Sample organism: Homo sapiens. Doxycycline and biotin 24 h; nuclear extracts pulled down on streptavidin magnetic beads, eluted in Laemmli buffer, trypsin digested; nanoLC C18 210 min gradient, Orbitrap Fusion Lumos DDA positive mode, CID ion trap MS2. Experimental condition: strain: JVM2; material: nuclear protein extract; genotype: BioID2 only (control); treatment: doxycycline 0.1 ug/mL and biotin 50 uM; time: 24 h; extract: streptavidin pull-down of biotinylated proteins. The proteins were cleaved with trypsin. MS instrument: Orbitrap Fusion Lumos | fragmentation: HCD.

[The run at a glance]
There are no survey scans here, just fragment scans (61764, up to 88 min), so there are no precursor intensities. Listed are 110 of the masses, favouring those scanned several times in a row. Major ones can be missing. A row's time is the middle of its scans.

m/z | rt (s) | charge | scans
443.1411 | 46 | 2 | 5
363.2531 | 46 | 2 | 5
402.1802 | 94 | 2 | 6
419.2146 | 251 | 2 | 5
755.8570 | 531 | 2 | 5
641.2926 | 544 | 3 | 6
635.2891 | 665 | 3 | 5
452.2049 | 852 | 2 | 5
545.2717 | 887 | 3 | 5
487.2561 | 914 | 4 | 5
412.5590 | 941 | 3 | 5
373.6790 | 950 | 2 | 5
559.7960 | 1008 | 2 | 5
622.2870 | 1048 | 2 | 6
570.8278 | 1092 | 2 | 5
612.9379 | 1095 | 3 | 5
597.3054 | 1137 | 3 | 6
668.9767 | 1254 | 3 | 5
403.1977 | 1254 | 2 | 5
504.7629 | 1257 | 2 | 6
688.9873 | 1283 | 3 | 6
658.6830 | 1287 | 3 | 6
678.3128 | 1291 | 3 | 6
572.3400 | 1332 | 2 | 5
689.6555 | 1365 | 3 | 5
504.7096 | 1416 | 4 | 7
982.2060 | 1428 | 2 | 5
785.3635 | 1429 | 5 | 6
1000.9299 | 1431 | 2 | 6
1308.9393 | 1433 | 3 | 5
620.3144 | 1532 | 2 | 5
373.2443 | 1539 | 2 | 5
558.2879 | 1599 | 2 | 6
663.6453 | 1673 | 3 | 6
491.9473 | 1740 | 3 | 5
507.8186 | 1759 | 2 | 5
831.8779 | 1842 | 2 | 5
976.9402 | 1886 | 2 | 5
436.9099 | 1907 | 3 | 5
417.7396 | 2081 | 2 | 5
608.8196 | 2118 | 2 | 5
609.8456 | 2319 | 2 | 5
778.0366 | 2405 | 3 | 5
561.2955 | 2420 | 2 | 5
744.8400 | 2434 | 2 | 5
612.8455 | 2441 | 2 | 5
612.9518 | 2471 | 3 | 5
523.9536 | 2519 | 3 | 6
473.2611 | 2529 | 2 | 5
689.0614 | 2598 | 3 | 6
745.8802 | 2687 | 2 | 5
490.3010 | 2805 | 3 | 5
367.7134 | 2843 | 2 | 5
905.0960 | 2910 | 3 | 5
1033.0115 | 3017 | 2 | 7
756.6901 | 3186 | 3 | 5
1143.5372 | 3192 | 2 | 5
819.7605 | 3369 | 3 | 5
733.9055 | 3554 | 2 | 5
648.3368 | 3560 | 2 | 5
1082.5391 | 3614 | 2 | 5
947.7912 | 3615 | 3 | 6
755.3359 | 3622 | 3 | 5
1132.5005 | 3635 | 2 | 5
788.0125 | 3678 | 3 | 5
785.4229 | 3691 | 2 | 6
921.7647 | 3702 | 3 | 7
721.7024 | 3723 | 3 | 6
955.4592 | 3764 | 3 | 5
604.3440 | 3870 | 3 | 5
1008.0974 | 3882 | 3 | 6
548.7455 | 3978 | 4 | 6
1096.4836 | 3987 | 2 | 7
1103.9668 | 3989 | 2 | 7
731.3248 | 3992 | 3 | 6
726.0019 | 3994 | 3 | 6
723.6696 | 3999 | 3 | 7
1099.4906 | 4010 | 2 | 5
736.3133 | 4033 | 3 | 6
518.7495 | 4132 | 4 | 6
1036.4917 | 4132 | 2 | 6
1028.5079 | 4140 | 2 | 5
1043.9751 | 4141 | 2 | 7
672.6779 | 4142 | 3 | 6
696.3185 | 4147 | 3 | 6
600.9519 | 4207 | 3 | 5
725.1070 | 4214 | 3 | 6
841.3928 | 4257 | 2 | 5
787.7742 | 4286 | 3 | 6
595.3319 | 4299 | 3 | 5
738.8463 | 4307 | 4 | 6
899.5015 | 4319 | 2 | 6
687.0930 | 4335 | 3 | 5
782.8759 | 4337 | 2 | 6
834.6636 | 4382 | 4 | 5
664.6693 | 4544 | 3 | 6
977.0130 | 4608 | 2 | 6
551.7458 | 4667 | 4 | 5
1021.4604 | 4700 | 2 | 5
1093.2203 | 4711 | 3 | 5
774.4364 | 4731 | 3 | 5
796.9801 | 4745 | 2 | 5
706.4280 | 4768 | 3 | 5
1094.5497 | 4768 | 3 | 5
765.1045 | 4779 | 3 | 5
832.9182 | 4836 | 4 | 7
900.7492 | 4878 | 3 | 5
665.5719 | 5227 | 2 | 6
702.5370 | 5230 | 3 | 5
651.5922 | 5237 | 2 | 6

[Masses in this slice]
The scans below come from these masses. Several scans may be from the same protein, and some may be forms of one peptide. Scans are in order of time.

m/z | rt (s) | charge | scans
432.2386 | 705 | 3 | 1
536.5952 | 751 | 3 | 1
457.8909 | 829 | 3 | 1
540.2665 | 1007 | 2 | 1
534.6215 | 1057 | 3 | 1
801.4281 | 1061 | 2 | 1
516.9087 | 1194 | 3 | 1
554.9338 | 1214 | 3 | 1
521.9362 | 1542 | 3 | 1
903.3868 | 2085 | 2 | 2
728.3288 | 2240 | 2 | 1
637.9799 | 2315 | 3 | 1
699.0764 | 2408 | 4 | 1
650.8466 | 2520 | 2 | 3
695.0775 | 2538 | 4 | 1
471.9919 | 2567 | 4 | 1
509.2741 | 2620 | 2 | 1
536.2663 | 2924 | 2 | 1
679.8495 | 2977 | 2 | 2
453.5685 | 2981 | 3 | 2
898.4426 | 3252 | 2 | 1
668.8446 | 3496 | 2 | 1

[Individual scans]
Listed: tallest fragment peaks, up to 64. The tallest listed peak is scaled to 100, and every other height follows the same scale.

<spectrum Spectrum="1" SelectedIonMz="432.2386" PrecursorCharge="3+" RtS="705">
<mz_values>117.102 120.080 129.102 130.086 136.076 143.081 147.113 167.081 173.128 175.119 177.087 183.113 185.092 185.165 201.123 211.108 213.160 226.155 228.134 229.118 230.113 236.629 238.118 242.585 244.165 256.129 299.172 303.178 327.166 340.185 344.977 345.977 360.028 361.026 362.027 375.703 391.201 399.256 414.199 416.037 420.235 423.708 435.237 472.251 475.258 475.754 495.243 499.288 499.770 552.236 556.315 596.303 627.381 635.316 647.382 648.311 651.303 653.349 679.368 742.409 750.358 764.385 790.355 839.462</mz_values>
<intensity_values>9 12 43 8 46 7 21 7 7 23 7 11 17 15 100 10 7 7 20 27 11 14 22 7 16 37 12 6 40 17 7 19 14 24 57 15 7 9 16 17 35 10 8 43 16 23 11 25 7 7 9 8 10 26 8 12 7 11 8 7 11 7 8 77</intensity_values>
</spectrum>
Peak labels: 147.11 (y1 +K); 244.17 (y2 +P); 499.29 (y5 +PAS); 627.38 (y6 +K); 742.41 (y7 +D); 839.46 (y8 +P); 420.24 (y8^2); 229.12 (b2 +DL); 129.10 (y1-H2O); 130.09 (y1-NH3); 226.16 (y2-H2O); 475.26 (y9-H2O^2); 475.75 (y9-NH3^2); 211.11 (b2-H2O); 651.30 (b6-NH3); 201.12 (a2); 238.12 (int PAS-H2O); 256.13 (int PAS); 596.30 (int PDKPAS)
Best hit: DLVQPDKPASPK
P(correct): 0.99
Also possible: none
Protein: Zinc finger CCCH domain-containing protein 14 (ZC3H14, Q6PJT7)

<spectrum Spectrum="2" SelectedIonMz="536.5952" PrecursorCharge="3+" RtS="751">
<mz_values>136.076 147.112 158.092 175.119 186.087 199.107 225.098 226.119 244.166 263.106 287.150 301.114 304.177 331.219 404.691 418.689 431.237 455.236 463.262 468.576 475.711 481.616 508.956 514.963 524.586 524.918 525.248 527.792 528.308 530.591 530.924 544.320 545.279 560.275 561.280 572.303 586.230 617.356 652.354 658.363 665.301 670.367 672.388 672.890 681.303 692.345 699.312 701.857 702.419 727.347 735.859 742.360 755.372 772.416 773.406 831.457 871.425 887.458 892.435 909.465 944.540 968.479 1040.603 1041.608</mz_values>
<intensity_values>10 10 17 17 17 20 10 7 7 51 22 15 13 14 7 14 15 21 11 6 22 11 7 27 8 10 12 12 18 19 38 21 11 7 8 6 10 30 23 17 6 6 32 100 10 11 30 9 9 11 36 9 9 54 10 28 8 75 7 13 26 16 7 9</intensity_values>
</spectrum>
Peak labels: 175.12 (y1 +R); 431.24 (y3 +QQ); 545.28 (y4 +N); 658.36 (y5 +L); 909.47 (y7 +HN); 455.24 (y7^2); 692.35 (y11^2); 735.86 (y12^2 +S); 225.10 (b2 +HS); 586.23 (b5 +TEM); 699.31 (b6 +L); 418.69 (b7^2 +H); 475.71 (b8^2 +N); 158.09 (y1-NH3); 755.37 (y6-NH3); 892.44 (y7-NH3); 727.35 (y12-NH3^2); 681.30 (b6-H2O); 530.59 (parent-H2O^3); 530.92 (parent-NH3^3)
Best hit: HSTEMLHNLNQQR
P(correct): 0.99
Also possible: none
Protein: POZ-, AT hook-, and zinc finger-containing protein 1 (PATZ1, Q9HBE1)

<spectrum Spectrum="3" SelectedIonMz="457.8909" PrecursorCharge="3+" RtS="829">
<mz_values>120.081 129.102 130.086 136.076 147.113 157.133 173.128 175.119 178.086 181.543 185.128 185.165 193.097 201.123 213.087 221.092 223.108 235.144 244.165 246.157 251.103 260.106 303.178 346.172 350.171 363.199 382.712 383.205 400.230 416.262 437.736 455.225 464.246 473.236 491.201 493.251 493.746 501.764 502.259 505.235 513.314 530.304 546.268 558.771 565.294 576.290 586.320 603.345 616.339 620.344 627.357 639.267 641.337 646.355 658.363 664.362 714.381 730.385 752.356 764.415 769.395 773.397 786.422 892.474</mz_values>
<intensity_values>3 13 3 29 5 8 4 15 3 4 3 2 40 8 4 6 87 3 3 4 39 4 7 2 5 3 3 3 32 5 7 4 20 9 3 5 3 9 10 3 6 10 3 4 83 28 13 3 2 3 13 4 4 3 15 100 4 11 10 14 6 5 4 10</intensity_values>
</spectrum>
Peak labels: 175.12 (y1 +R); 303.18 (y2 +Q); 400.23 (y3 +P); 513.31 (y4 +I); 627.36 (y5 +N); 764.42 (y6 +H); 382.71 (y6^2); 892.47 (y7 +Q); 576.29 (y9^2 +MQ); 221.09 (b2 +GY); 383.21 (y3-NH3); 502.26 (y8-NH3^2); 193.10 (a2); 493.25 (int QHNI); 136.08 (imm Y)
Best hit: GYMQQHNIPQR
P(correct): 0.99
Also possible: none
Protein: Hepatocyte nuclear factor 1-beta (HNF1B, P35680)
Likely interfering peptide: SYVTTSTR, charge 2, m/z 457.73; its peaks: 251.10 (b2); 350.17 (b3); 363.20 (y3); 464.25 (y4); 565.29 (y5); 664.36 (y6)

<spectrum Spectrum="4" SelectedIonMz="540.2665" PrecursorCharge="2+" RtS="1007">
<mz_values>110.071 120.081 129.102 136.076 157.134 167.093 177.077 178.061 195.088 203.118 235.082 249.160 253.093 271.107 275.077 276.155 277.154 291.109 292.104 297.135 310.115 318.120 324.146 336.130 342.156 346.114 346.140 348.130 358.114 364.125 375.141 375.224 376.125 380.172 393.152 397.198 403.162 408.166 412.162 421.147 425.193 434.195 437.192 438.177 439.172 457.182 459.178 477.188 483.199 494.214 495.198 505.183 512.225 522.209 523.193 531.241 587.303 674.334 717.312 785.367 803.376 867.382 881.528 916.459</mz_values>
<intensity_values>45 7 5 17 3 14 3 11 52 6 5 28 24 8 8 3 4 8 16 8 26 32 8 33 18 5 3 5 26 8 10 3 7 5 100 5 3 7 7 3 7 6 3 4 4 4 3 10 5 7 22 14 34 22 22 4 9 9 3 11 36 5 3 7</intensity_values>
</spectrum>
Peak labels: 276.16 (y2 +EK); 375.22 (y3 +V); 587.30 (y5 +PD); 674.33 (y6 +S); 803.38 (y7 +E); 916.46 (y8 +I); 277.15 (b2 +YI); 129.10 (y1-H2O); 785.37 (y7-H2O); 249.16 (a2); 136.08 (imm Y)
Best hit: YIESPDVEK
P(correct): 0.90
Also possible: none
Protein: Transcription initiation factor TFIID subunit 7 (TAF7, Q15545)

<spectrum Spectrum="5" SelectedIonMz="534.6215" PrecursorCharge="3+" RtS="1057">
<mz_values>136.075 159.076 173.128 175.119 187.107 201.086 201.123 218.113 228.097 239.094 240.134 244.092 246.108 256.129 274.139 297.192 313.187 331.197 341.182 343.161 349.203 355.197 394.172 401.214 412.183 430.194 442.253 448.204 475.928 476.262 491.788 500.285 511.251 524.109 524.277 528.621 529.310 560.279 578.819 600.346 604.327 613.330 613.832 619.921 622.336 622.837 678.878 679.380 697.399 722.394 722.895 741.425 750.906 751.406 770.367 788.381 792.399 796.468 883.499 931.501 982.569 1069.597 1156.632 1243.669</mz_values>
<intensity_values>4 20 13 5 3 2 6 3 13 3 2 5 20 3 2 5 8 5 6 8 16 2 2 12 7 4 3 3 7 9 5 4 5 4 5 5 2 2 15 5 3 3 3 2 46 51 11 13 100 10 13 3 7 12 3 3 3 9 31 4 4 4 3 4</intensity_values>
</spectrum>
Peak labels: 175.12 (y1 +R); 401.21 (y3 +PE); 529.31 (y4 +K); 600.35 (y5 +A); 697.40 (y6 +P); 349.20 (y6^2); 796.47 (y7 +V); 883.50 (y8 +S); 442.25 (y8^2); 982.57 (y9 +V); 491.79 (y9^2); 1069.60 (y10 +S); 1156.63 (y11 +S); 578.82 (y11^2); 1243.67 (y12 +S); 622.34 (y12^2); 678.88 (y13^2 +I); 722.39 (y14^2 +S); 750.91 (y15^2 +G); 159.08 (b2 +TG); 246.11 (b3 +S); 613.33 (y12-H2O^2); 228.10 (b3-H2O); 341.18 (b4-H2O); 788.38 (b9-H2O); 218.11 (a3); 528.62 (parent-H2O^3); 173.13 (int SI-CO); 187.11 (int SV); 201.12 (int SI); 256.13 (int SSV-H2O); 274.14 (int SSV); 297.19 (int PAK); 355.20 (int KPE); 613.83 (y12-H2O^2+i); 622.84 (y12^2+i); 679.38 (y13^2+i); 722.90 (y14^2+i); 751.41 (y15^2+i)
Best hit: TGSISSSVSVPAKPER
P(correct): 0.99
Also possible: none
Protein: Zinc finger CCCH domain-containing protein 14 (ZC3H14, Q6PJT7)

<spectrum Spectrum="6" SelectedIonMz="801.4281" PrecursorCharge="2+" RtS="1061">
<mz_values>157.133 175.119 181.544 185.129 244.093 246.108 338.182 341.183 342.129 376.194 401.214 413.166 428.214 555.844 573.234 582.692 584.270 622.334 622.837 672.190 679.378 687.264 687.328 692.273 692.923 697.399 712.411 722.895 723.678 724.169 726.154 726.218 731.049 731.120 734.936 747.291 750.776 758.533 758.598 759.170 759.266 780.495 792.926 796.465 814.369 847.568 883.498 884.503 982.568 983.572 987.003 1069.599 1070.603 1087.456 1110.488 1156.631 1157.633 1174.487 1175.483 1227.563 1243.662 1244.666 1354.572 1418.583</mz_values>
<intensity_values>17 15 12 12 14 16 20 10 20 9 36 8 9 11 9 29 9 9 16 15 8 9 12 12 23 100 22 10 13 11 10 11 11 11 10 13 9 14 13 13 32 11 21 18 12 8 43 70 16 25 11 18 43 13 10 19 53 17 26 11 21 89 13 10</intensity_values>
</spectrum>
Same neutral mass as scan 5, in a different charge state and at about the same time. Shared peaks include that scan's y6, y7, y8, y9, y10, y11, y12 and y12^2.
Peak labels: 175.12 (y1 +R); 401.21 (y3 +PE); 697.40 (y6 +PAK); 796.47 (y7 +V); 883.50 (y8 +S); 982.57 (y9 +V); 1069.60 (y10 +S); 1156.63 (y11 +S); 1243.66 (y12 +S); 622.33 (y12^2); 246.11 (b3 +TGS); 341.18 (b4-H2O); 428.21 (b5-H2O)
Best hit: TGSISSSVSVPAKPER
P(correct): 0.99
Also possible: none
Protein: Zinc finger CCCH domain-containing protein 14 (ZC3H14, Q6PJT7)

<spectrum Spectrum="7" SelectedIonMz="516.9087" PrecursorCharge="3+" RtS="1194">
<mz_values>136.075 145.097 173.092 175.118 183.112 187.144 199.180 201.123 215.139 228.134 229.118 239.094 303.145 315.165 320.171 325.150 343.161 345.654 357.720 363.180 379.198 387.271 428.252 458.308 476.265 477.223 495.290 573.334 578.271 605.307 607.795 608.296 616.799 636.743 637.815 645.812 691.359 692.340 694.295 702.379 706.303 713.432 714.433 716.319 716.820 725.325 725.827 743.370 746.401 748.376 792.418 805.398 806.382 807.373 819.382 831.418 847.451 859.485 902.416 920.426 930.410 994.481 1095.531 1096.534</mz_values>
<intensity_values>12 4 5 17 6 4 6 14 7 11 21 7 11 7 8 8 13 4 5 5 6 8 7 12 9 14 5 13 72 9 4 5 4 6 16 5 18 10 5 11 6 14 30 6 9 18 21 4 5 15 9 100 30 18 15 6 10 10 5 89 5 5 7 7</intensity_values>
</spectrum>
Peak labels: 175.12 (y1 +R); 387.27 (y3 +IV); 458.31 (y4 +A); 573.33 (y5 +D); 702.38 (y6 +E); 831.42 (y7 +E); 994.48 (y8 +Y); 1095.53 (y9 +T); 616.80 (y10^2 +H); 725.33 (y12^2 +C[Carbamidomethyl]G); 607.80 (y10-H2O^2); 716.32 (y12-H2O^2); 136.08 (imm Y); 608.30 (y10-H2O^2+i); 716.82 (y12-H2O^2+i); 725.83 (y12^2+i); 1096.53 (y9+i)
Best hit: VC[Carbamidomethyl]GHTYEEDAIVR
P(correct): 0.99
Also possible: none
Protein: E3 SUMO-protein ligase NSE2 (NSMCE2, Q96MF7)

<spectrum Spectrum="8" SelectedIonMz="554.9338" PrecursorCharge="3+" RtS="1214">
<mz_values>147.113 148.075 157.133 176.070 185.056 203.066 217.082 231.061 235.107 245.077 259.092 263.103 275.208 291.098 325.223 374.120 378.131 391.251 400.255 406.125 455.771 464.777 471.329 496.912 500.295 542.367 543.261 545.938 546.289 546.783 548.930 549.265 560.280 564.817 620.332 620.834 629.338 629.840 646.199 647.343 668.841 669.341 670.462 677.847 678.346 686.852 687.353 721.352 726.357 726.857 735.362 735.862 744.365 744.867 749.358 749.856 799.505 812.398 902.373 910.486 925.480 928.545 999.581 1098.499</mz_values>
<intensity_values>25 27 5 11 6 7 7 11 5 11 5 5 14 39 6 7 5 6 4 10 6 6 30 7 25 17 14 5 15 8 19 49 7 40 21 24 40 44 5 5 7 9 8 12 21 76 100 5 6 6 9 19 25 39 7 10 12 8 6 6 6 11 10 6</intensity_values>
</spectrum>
Peak labels: no ion series assigned
Best hit: no confident match

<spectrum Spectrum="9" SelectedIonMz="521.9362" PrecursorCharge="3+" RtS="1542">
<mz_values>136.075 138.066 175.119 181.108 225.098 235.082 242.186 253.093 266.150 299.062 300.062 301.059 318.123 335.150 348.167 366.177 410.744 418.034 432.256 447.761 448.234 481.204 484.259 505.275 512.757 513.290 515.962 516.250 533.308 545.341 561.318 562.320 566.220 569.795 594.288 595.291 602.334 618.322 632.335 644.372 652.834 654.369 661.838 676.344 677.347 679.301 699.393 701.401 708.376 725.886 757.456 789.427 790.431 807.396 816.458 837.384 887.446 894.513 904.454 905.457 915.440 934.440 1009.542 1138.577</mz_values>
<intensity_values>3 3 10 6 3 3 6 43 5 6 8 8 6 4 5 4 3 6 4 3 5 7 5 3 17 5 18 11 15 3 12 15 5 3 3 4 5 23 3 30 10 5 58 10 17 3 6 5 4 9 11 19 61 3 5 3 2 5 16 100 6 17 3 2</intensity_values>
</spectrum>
Peak labels: 175.12 (y1 +R); 335.15 (y2 +C[Carbamidomethyl]); 448.23 (y3 +L); 837.38 (y7); 934.44 (y8 +P); 516.25 (y9^2 +P); 533.31 (b6); 318.12 (y2-NH3)
Best hit: PVAPPAPPSSSQLC[Carbamidomethyl]R
P(correct): 0.85
Also possible: another sequence or form [0.15]
Protein: a variant or close relative of Zinc finger CCCH domain-containing protein 14 (ZC3H14, Q6PJT7)

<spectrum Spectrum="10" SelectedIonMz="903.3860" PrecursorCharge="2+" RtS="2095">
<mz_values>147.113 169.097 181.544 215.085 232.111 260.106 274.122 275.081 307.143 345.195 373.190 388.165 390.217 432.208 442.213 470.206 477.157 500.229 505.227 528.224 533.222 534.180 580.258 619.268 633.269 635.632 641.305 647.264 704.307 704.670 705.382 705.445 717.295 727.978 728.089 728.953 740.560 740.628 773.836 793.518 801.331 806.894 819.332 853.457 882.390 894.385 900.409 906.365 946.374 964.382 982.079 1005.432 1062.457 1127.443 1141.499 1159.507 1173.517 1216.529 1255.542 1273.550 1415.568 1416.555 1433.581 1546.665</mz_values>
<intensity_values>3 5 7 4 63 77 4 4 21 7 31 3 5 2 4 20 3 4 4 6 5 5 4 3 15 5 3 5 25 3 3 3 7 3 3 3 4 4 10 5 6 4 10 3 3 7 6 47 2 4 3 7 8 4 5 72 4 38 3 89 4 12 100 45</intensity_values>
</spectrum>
Peak labels: 147.11 (y1 +K); 307.14 (y2 +C[Carbamidomethyl]); 470.21 (y3 +Y); 633.27 (y4 +Y); 704.31 (y5 +A); 819.33 (y6 +D); 906.37 (y7 +S); 1005.43 (y8 +V); 1062.46 (y9 +G); 1159.51 (y10 +P); 580.26 (y10^2); 1216.53 (y11 +G); 1273.55 (y12 +G); 1433.58 (y13 +C[Carbamidomethyl]); 717.30 (y13^2); 1546.67 (y14 +I); 773.84 (y14^2); 260.11 (b2 +C[Carbamidomethyl]V); 373.19 (b3 +I); 533.22 (b4 +C[Carbamidomethyl]); 647.26 (b6 +GG); 801.33 (b8 +PG); 900.41 (b9 +V); 1141.50 (y10-H2O); 1255.54 (y12-H2O); 1415.57 (y13-H2O); 1416.56 (y13-NH3); 882.39 (b9-H2O); 232.11 (a2); 345.20 (a3); 505.23 (a4); 619.27 (a6); 894.39 (parent-H2O^2); 274.12 (int IC[Carbamidomethyl]); 275.08 (int C[Carbamidomethyl]GG); 388.17 (int IC[Carbamidomethyl]GG)
Best hit: C[Carbamidomethyl]VIC[Carbamidomethyl]GGPGVSDAYYC[Carbamidomethyl]K
P(correct): 0.99
Also possible: none
Protein: PHD finger-like domain-containing protein 5A (PHF5A, Q7RTV0)

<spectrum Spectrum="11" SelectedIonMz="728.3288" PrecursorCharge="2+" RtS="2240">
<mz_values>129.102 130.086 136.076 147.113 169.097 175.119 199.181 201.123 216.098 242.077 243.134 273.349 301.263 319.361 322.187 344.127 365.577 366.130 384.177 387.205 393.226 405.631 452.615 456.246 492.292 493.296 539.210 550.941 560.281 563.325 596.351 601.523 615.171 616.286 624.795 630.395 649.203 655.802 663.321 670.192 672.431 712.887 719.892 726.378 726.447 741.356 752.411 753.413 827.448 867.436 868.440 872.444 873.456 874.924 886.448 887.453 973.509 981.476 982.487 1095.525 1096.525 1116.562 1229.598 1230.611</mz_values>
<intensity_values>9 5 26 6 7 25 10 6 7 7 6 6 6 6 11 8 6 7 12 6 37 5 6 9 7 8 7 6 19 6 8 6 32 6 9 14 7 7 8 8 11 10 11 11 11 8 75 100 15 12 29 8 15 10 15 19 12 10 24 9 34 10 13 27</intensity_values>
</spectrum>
Peak labels: 175.12 (y1 +R); 322.19 (y2 +F); 393.23 (y3 +A); 492.29 (y4 +V); 752.41 (y6 +PY); 867.44 (y7 +D); 981.48 (y8 +N); 1095.53 (y9 +N); 242.08 (b3-H2O); 136.08 (imm Y)
Best hit: DGSTNNDPYVAFR
P(correct): 0.99
Also possible: none
Protein: Enhancer of polycomb homolog 2 (EPC2, Q52LR7)

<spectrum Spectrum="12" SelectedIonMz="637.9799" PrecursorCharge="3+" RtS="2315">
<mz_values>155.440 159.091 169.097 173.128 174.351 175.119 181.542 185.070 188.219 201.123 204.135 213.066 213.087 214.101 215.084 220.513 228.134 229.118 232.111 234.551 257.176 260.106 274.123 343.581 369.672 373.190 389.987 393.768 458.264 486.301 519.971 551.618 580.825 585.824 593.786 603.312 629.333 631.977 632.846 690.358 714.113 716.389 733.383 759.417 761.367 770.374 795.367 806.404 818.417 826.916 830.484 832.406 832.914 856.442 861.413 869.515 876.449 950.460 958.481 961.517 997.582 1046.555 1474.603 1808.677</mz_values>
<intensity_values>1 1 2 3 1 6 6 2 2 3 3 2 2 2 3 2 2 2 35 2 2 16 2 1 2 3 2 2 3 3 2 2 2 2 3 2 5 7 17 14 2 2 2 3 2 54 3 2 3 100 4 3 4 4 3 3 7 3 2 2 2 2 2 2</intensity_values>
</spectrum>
Peak labels: 175.12 (y1 +R); 759.42 (y6); 458.26 (y7^2 +R); 632.85 (y10^2 +SYV); 690.36 (y11^2 +D); 770.37 (y12^2 +C[Carbamidomethyl]); 826.92 (y13^2 +I); 876.45 (y14^2 +V); 260.11 (b2 +C[Carbamidomethyl]V); 373.19 (b3 +I); 761.37 (y12-H2O^2); 232.11 (a2); 631.98 (parent-H2O^3); 274.12 (int IC[Carbamidomethyl])
Best hit: C[Carbamidomethyl]VIC[Carbamidomethyl]DSYVRPC[Propionamide]TLVR
P(correct): 0.70
Also possible: another sequence or form [0.30]
Protein: PHD finger-like domain-containing protein 5A (PHF5A, Q7RTV0), if the peptide is right

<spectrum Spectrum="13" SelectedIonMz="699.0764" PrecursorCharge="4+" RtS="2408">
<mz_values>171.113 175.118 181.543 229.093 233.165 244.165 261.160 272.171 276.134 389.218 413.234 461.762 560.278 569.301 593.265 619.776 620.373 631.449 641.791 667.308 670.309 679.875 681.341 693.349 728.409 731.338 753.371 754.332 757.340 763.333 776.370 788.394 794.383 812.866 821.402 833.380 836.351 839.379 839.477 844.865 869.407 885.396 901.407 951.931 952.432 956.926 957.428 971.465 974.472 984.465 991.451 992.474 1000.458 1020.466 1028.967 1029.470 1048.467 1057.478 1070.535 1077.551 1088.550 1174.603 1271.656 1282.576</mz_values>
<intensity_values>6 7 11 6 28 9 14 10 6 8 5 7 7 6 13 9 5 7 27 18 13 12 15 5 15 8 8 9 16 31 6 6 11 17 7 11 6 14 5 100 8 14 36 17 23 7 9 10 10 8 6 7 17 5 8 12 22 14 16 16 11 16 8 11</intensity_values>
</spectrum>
Peak labels: 175.12 (y1 +R); 670.31 (y5); 757.34 (y6 +S); 885.40 (y7 +Q); 1048.47 (y8 +Y); 593.27 (y9^2 +H); 1282.58 (y10 +P); 641.79 (y10^2); 763.33 (y12^2 +EN); 844.87 (y13^2 +Y); 901.41 (y14^2 +L); 951.93 (y15^2 +T); 1000.46 (y16^2 +P); 667.31 (y16^3); 1028.97 (y17^2 +G); 1057.48 (y18^2 +G); 261.16 (b2 +IF); 389.22 (b3 +Q); 794.38 (b8); 992.47 (b10 +PT); 821.40 (y7-CH4SO); 984.47 (y8-CH4SO); 731.34 (y12-CH4SO^2); 812.87 (y13-CH4SO^2); 836.35 (y13-NH3^2); 869.41 (y14-CH4SO^2); 991.45 (y16-H2O^2); 776.37 (b8-H2O); 974.47 (b10-H2O); 1088.55 (b11-NH3); 233.17 (a2); 276.13 (int FQ); 952.43 (y15^2+i); 1029.47 (y17^2+i)
Best hit: IFQGSFGGPTLYENPHYQSPNM[Oxidation]HR
P(correct): 0.99
Also possible: none
Protein: Ribosome biogenesis protein BRX1 homolog (BRIX1, Q8TDN6)
Likely interfering peptide: KPPGPPPGPPPPQVVQMYGR, charge 3, m/z 699.37; its peaks: 728.41 (b8); 753.37 (y6); 1077.55 (y9); 1174.60 (y10); 1271.66 (y11)

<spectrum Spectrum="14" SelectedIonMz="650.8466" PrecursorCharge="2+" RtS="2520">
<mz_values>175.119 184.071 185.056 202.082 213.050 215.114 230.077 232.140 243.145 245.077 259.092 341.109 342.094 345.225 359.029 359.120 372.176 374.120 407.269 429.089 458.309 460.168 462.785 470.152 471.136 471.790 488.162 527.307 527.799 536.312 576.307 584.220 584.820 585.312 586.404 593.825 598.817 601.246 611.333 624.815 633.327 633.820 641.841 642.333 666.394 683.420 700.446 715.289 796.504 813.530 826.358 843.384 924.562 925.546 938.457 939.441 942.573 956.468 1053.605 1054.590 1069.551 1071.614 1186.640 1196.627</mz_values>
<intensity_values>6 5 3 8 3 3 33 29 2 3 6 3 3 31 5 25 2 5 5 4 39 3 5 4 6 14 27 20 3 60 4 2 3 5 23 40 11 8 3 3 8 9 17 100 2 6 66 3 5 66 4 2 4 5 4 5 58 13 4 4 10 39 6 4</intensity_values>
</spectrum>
Peak labels: 175.12 (y1 +R); 232.14 (y2 +G); 345.23 (y3 +L); 458.31 (y4 +L); 586.40 (y5 +K); 700.45 (y6 +N); 813.53 (y7 +L); 407.27 (y7^2); 942.57 (y8 +E); 471.79 (y8^2); 1071.61 (y9 +E); 536.31 (y9^2); 1186.64 (y10 +D); 593.83 (y10^2); 230.08 (b2 +ND); 359.12 (b3 +E); 488.16 (b4 +E); 601.25 (b5 +L); 715.29 (b6 +N); 843.38 (b7 +K); 956.47 (b8 +L); 1069.55 (b9 +L); 215.11 (y2-NH3); 683.42 (y6-NH3); 796.50 (y7-NH3); 924.56 (y8-H2O); 925.55 (y8-NH3); 462.79 (y8-H2O^2); 1053.61 (y9-H2O); 1054.59 (y9-NH3); 527.31 (y9-H2O^2); 527.80 (y9-NH3^2); 584.82 (y10-H2O^2); 585.31 (y10-NH3^2); 213.05 (b2-NH3); 341.11 (b3-H2O); 342.09 (b3-NH3); 470.15 (b4-H2O); 471.14 (b4-NH3); 584.22 (b5-NH3); 826.36 (b7-NH3); 938.46 (b8-H2O); 939.44 (b8-NH3); 202.08 (a2); 460.17 (a4); 641.84 (parent-H2O^2); 642.33 (parent-NH3^2); 243.15 (int NK); 245.08 (int DE); 259.09 (int EE); 372.18 (int EEL); 374.12 (int DEE)
Best hit: NDEELNKLLGR
P(correct): 0.99
Also possible: none
Protein: Histone H2A type 1-C (H2AC6, Q93077) (or a close relative)

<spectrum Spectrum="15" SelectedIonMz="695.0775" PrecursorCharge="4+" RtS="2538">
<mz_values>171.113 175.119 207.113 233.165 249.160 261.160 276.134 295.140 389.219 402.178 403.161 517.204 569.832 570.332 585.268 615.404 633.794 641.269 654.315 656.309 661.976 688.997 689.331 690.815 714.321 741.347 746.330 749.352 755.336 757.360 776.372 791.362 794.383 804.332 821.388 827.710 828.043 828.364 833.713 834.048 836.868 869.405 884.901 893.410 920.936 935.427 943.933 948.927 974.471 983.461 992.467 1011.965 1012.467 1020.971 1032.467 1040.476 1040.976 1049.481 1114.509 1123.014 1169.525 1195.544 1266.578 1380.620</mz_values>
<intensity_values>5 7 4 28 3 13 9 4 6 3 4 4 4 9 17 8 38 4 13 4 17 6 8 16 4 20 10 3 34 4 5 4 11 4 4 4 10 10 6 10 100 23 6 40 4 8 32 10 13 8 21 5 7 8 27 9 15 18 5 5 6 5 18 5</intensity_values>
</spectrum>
Against scan 13, the neutral mass is about 16.00 Da lighter. The peaks in common include scan 13's b2, b3, b8 and y1. Moved by the same mass, divided by the ion's charge: scan 13's y5 to 654.32, y6 to 741.35, y7 to 869.41, y8 to 1032.47, y9^2 to 585.27.
Peak labels: 175.12 (y1 +R); 654.32 (y5); 741.35 (y6 +S); 869.41 (y7 +Q); 1032.47 (y8 +Y); 1169.53 (y9 +H); 585.27 (y9^2); 1266.58 (y10 +P); 633.79 (y10^2); 1380.62 (y11 +N); 690.82 (y11^2); 755.34 (y12^2 +E); 836.87 (y13^2 +Y); 893.41 (y14^2 +L); 943.93 (y15^2 +T); 661.98 (y16^3 +P); 1020.97 (y17^2 +G); 1049.48 (y18^2 +G); 1123.01 (y19^2 +F); 261.16 (b2 +IF); 389.22 (b3 +Q); 794.38 (b8); 746.33 (y12-H2O^2); 884.90 (y14-NH3^2); 935.43 (y15-NH3^2); 983.46 (y16-H2O^2); 1011.97 (y17-H2O^2); 1012.47 (y17-NH3^2); 1040.48 (y18-H2O^2); 1040.98 (y18-NH3^2); 1114.51 (y19-NH3^2); 776.37 (b8-H2O); 974.47 (b10-H2O); 233.17 (a2); 276.13 (int FQ)
Best hit: IFQGSFGGPTLYENPHYQSPNMHR
P(correct): 0.99
Also possible: none
Protein: Ribosome biogenesis protein BRX1 homolog (BRIX1, Q8TDN6)

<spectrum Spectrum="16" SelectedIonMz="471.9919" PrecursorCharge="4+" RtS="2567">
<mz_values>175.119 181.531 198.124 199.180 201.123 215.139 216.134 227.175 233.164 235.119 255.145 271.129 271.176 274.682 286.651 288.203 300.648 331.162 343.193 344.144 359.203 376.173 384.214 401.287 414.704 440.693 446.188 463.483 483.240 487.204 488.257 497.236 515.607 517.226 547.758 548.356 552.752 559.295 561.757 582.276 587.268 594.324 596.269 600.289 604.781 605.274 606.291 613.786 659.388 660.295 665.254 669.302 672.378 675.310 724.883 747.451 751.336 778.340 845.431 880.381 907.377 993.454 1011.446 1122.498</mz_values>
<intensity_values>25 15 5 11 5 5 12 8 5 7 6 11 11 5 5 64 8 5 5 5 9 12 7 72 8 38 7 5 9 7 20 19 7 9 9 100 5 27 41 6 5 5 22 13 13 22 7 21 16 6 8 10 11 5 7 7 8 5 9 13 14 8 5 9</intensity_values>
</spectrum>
Peak labels: 175.12 (y1 +R); 288.20 (y2 +L); 401.29 (y3 +I); 548.36 (y4 +F); 274.68 (y4^2); 216.13 (b2 +SK); 331.16 (b3 +D); 446.19 (b4 +D); 517.23 (b5 +A); 751.34 (b7 +PH); 376.17 (b7^2); 880.38 (b8 +E); 440.69 (b8^2); 497.24 (b9^2 +L); 1122.50 (b10 +E); 561.76 (b10^2); 605.27 (b11^2 +S); 669.30 (b12^2 +Q); 271.18 (y2-NH3); 659.39 (y5-NH3); 559.30 (y9-NH3^2); 198.12 (b2-H2O); 596.27 (b6-H2O); 552.75 (b10-H2O^2); 660.30 (b12-H2O^2); 199.18 (int IL-CO); 227.18 (int IL); 235.12 (int PH); 606.29 (int PHELE)
Best hit: SKDDAPHELESQFILR
P(correct): 0.99
Also possible: none
Protein: Transcription initiation factor TFIID subunit 7 (TAF7, Q15545)

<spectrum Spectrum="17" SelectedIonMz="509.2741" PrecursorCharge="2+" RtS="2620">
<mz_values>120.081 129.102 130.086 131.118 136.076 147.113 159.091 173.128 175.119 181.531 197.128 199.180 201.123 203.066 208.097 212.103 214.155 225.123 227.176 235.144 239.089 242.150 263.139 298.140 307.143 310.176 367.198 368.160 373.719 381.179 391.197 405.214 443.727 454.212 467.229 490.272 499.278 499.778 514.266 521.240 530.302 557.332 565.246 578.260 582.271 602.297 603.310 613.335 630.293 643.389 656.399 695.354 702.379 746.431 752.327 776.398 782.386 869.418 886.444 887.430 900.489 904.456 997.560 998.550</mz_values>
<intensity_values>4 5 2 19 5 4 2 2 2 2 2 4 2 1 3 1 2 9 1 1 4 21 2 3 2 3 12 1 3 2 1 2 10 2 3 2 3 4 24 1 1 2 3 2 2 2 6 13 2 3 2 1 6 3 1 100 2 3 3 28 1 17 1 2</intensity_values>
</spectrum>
Peak labels: 147.11 (y1 +K); 310.18 (y2 +Y); 367.20 (y3 +G); 514.27 (y4 +F); 613.34 (y5 +V); 776.40 (y6 +Y); 904.46 (y7 +Q); 242.15 (b2 +LQ); 405.21 (b3 +Y); 129.10 (y1-H2O); 130.09 (y1-NH3); 887.43 (y7-NH3); 225.12 (b2-NH3); 214.16 (a2); 235.14 (int YV-CO); 263.14 (int YV); 368.16 (int FGY); 391.20 (int QYV); 467.23 (int YVFG); 120.08 (imm F); 136.08 (imm Y)
Best hit: LQYVFGYK
P(correct): 0.99
Also possible: none
Protein: Non-structural maintenance of chromosomes element 3 homolog (NSMCE3, Q96MG7)
Likely interfering peptide: LKDSLVSSLQFC[Carbamidomethyl]K, charge 3, m/z 508.94; its peaks: 307.14 (y2); 454.21 (y3); 557.33 (b5); 582.27 (y4); 656.40 (b6); 695.35 (y5); 782.39 (y6); 869.42 (y7)

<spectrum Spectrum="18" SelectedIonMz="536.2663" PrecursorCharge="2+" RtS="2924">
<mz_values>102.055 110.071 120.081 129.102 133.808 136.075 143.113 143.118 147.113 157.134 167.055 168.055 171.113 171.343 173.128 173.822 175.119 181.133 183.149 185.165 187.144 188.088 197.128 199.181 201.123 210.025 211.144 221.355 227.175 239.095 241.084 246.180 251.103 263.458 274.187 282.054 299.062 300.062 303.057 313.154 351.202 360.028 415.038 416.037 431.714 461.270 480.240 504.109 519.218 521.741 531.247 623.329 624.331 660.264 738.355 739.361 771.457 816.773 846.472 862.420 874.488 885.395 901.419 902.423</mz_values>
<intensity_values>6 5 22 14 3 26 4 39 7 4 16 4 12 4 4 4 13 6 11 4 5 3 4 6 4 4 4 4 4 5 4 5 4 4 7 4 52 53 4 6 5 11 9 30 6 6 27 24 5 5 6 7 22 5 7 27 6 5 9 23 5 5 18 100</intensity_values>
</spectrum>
Peak labels: 175.12 (y1 +R); 274.19 (y2 +V); 623.33 (y4 +YW); 738.36 (y5 +D); 901.42 (y6 +Y); 171.11 (b2 +AV); 143.12 (a2); 136.08 (imm Y)
Best hit: AVYDYWVR
P(correct): 0.98
Also possible: none
Protein: Enhancer of polycomb homolog 2 (EPC2, Q52LR7)

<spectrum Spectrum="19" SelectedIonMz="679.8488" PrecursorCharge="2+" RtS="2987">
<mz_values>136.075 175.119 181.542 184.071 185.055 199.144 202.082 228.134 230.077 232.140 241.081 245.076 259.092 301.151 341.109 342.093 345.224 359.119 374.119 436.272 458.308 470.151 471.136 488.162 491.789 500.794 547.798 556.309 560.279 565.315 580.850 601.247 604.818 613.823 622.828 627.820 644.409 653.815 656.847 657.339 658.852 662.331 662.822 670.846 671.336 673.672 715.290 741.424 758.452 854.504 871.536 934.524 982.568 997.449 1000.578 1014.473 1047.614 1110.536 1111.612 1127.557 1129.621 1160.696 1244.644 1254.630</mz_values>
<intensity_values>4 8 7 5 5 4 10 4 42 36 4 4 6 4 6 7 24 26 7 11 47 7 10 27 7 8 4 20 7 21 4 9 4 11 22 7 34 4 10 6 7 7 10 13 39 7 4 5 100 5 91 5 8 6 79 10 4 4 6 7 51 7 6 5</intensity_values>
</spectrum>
Compared with scan 14, the neutral mass is about 58.00 Da heavier. Shared peaks include that scan's b3, b4, b5, b6, y1, y2, y3 and y4. Moved by the same mass: scan 14's b8 to 1014.47, b9 to 1127.56, y5 to 644.41, y6 to 758.45, y7 to 871.54.
Peak labels: 175.12 (y1 +R); 232.14 (y2 +G); 345.22 (y3 +L); 458.31 (y4 +L); 644.41 (y5 +K[Carboxymethyl]); 758.45 (y6 +N); 871.54 (y7 +L); 436.27 (y7^2); 1000.58 (y8 +E); 500.79 (y8^2); 1129.62 (y9 +E); 565.32 (y9^2); 1244.64 (y10 +D); 622.83 (y10^2); 230.08 (b2 +ND); 359.12 (b3 +E); 488.16 (b4 +E); 601.25 (b5 +L); 715.29 (b6 +N); 1014.47 (b8 +K[Carboxymethyl]L); 1127.56 (b9 +L); 741.42 (y6-NH3); 854.50 (y7-NH3); 982.57 (y8-H2O); 491.79 (y8-H2O^2); 1111.61 (y9-H2O); 556.31 (y9-H2O^2); 613.82 (y10-H2O^2); 341.11 (b3-H2O); 342.09 (b3-NH3); 470.15 (b4-H2O); 471.14 (b4-NH3); 997.45 (b8-NH3); 1110.54 (b9-NH3); 202.08 (a2); 670.85 (parent-H2O^2); 671.34 (parent-NH3^2); 228.13 (int LN); 241.08 (int EE-H2O); 245.08 (int DE); 259.09 (int EE); 301.15 (int NK[Carboxymethyl]); 374.12 (int DEE)
Best hit: NDEELNK[Carboxymethyl]LLGR
P(correct): 0.75
Also possible: another sequence or form [0.25]
Protein: Histone H2A type 1-C (H2AC6, Q93077) (or a close relative), if the peptide is right

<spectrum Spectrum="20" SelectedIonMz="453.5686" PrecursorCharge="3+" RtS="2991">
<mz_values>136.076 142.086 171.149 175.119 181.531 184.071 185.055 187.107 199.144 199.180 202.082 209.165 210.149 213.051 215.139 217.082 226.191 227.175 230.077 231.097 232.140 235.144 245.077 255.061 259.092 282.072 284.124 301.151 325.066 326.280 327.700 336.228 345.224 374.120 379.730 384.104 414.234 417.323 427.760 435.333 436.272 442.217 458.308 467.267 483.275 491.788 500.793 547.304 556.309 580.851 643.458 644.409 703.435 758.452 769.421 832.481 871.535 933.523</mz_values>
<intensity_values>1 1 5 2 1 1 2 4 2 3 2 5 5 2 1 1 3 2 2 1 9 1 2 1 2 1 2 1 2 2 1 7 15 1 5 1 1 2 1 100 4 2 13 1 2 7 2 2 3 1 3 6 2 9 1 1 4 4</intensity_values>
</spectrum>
Compared with scan 14, this peptide measures about 58.01 Da heavier. Recurring here: scan 14's b2, y1, y2, y3 and y4. Moved by the same mass, divided by the ion's charge: that scan's y5 to 644.41, y6 to 758.45, y7 to 871.54, y7^2 to 436.27, y8^2 to 500.79.
Peak labels: 175.12 (y1 +R); 232.14 (y2 +G); 345.22 (y3 +L); 458.31 (y4 +L); 644.41 (y5 +K[Carboxymethyl]); 758.45 (y6 +N); 379.73 (y6^2); 871.54 (y7 +L); 436.27 (y7^2); 500.79 (y8^2 +E); 230.08 (b2 +ND); 427.76 (y7-NH3^2); 491.79 (y8-H2O^2); 556.31 (y9-H2O^2); 213.05 (b2-NH3); 202.08 (a2); 374.12 (int DEE); 414.23 (int LNK[Carboxymethyl])
Best hit: NDEELNK[Carboxymethyl]LLGR
P(correct): 0.75
Also possible: another sequence or form [0.25]
Protein: Histone H2A type 1-C (H2AC6, Q93077) (or a close relative), if the peptide is right

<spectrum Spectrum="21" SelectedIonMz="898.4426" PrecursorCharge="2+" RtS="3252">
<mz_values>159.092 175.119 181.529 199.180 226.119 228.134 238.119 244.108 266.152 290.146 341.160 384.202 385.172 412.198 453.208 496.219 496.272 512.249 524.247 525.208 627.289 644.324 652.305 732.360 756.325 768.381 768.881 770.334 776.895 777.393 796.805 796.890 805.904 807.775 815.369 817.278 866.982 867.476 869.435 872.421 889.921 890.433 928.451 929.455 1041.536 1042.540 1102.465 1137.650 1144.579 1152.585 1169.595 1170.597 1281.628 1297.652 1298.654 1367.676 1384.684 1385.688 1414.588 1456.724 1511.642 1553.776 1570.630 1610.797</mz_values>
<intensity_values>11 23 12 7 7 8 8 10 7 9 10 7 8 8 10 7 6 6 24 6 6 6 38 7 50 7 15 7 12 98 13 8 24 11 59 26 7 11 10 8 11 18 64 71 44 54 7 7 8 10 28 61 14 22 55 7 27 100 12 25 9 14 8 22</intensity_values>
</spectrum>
Peak labels: 175.12 (y1 +R); 290.15 (y2 +D); 453.21 (y3 +Y); 524.25 (y4 +A); 652.31 (y5 +Q); 815.37 (y6 +Y); 928.45 (y7 +L); 1041.54 (y8 +I); 1169.60 (y9 +Q); 1297.65 (y10 +Q); 1384.68 (y11 +S); 776.90 (y13^2 +PA); 244.11 (b2 +WG); 341.16 (b3 +P); 412.20 (b4 +A); 627.29 (b6 +SQ); 1144.58 (b10); 768.38 (y13-NH3^2); 796.89 (y14-NH3^2); 384.20 (a4); 889.92 (parent-NH3^2); 226.12 (int GPA); 512.25 (int PASQQ); 159.09 (imm W); 929.46 (y7+i); 1042.54 (y8+i)
Best hit: WGPASQQILYQAYDR
P(correct): 0.99
Also possible: none
Protein: Hepatocyte nuclear factor 1-beta (HNF1B, P35680)

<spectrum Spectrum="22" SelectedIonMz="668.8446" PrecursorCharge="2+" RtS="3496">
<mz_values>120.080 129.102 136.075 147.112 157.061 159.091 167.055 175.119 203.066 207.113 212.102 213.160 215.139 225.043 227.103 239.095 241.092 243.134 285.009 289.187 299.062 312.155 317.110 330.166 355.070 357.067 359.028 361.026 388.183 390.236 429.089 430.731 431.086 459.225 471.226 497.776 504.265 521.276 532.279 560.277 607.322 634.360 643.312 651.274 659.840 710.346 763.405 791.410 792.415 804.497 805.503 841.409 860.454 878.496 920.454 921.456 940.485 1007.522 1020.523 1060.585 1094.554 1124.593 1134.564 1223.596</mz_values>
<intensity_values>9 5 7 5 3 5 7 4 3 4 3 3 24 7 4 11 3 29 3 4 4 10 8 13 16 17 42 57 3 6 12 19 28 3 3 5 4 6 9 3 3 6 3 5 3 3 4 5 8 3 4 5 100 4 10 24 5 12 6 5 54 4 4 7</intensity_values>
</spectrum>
Peak labels: 147.11 (y1 +K); 289.19 (y3 +AA); 390.24 (y4 +T); 521.28 (y5 +M); 634.36 (y6 +L); 763.41 (y7 +E); 860.45 (y8 +P); 430.73 (y8^2); 1007.52 (y9 +F); 504.27 (y9^2); 1094.55 (y10 +S); 1223.60 (y11 +E); 243.13 (b2 +LE); 330.17 (b3 +S); 129.10 (y1-H2O); 312.16 (b3-H2O); 459.23 (b4-H2O); 215.14 (a2); 659.84 (parent-H2O^2); 227.10 (int PE); 471.23 (int PELM); 643.31 (int PELMTA); 120.08 (imm F)
Best hit: LESFPELMTAAK
P(correct): 0.99
Also possible: none
Protein: POZ-, AT hook-, and zinc finger-containing protein 1 (PATZ1, Q9HBE1)

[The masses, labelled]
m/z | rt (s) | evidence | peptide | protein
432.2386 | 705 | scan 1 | DLVQPDKPASPK | ZC3H14
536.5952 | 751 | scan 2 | HSTEMLHNLNQQR | PATZ1
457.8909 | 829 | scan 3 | GYMQQHNIPQR | HNF1B
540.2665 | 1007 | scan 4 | YIESPDVEK | TAF7
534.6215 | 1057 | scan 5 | TGSISSSVSVPAKPER | ZC3H14
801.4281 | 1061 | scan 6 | TGSISSSVSVPAKPER | ZC3H14
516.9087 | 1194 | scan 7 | VC[Carbamidomethyl]GHTYEEDAIVR | NSMCE2
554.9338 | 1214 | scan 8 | no label | -
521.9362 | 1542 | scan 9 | PVAPPAPPSSSQLC[Carbamidomethyl]R | a variant or close relative of ZC3H14
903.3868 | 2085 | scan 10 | C[Carbamidomethyl]VIC[Carbamidomethyl]GGPGVSDAYYC[Carbamidomethyl]K | PHF5A
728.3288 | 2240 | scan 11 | DGSTNNDPYVAFR | EPC2
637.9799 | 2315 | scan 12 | C[Carbamidomethyl]VIC[Carbamidomethyl]DSYVRPC[Propionamide]TLVR (uncertain) | PHF5A, if the peptide is right
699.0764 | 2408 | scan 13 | IFQGSFGGPTLYENPHYQSPNM[Oxidation]HR | BRIX1
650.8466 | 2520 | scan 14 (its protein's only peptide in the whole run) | NDEELNKLLGR | H2AC6 (or a close relative) (rests on one peptide)
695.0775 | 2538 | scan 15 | IFQGSFGGPTLYENPHYQSPNMHR | BRIX1
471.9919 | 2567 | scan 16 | SKDDAPHELESQFILR | TAF7
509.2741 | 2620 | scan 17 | LQYVFGYK | NSMCE3
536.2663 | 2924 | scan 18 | AVYDYWVR | EPC2
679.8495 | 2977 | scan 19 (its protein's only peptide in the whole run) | NDEELNK[Carboxymethyl]LLGR (uncertain) | H2AC6 (or a close relative), if the peptide is right (rests on one peptide)
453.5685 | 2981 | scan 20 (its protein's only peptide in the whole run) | NDEELNK[Carboxymethyl]LLGR (uncertain) | H2AC6 (or a close relative), if the peptide is right (rests on one peptide)
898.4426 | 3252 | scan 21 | WGPASQQILYQAYDR | HNF1B
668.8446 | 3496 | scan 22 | LESFPELMTAAK | PATZ1

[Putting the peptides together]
- Scans 1, 5, 6 and 9: 3 peptides of Zinc finger CCCH domain-containing protein 14 (ZC3H14, Q6PJT7) or of its close relatives.
- Scans 2 and 22: 2 peptides of POZ-, AT hook-, and zinc finger-containing protein 1 (PATZ1, Q9HBE1). These scans cover residues 22-34 and 130-141 of its 687 residues.
- Scans 3 and 21: 2 peptides of Hepatocyte nuclear factor 1-beta (HNF1B, P35680). These scans cover residues 127-137 and 238-252 of its 557 residues.
- Scans 4 and 16: 2 peptides of Transcription initiation factor TFIID subunit 7 (TAF7, Q15545). These scans cover residues 4-19 and 156-164 of its 349 residues.
- Scans 11 and 18: 2 peptides of Enhancer of polycomb homolog 2 (EPC2, Q52LR7). These scans cover residues 173-180 and 200-212 of its 807 residues.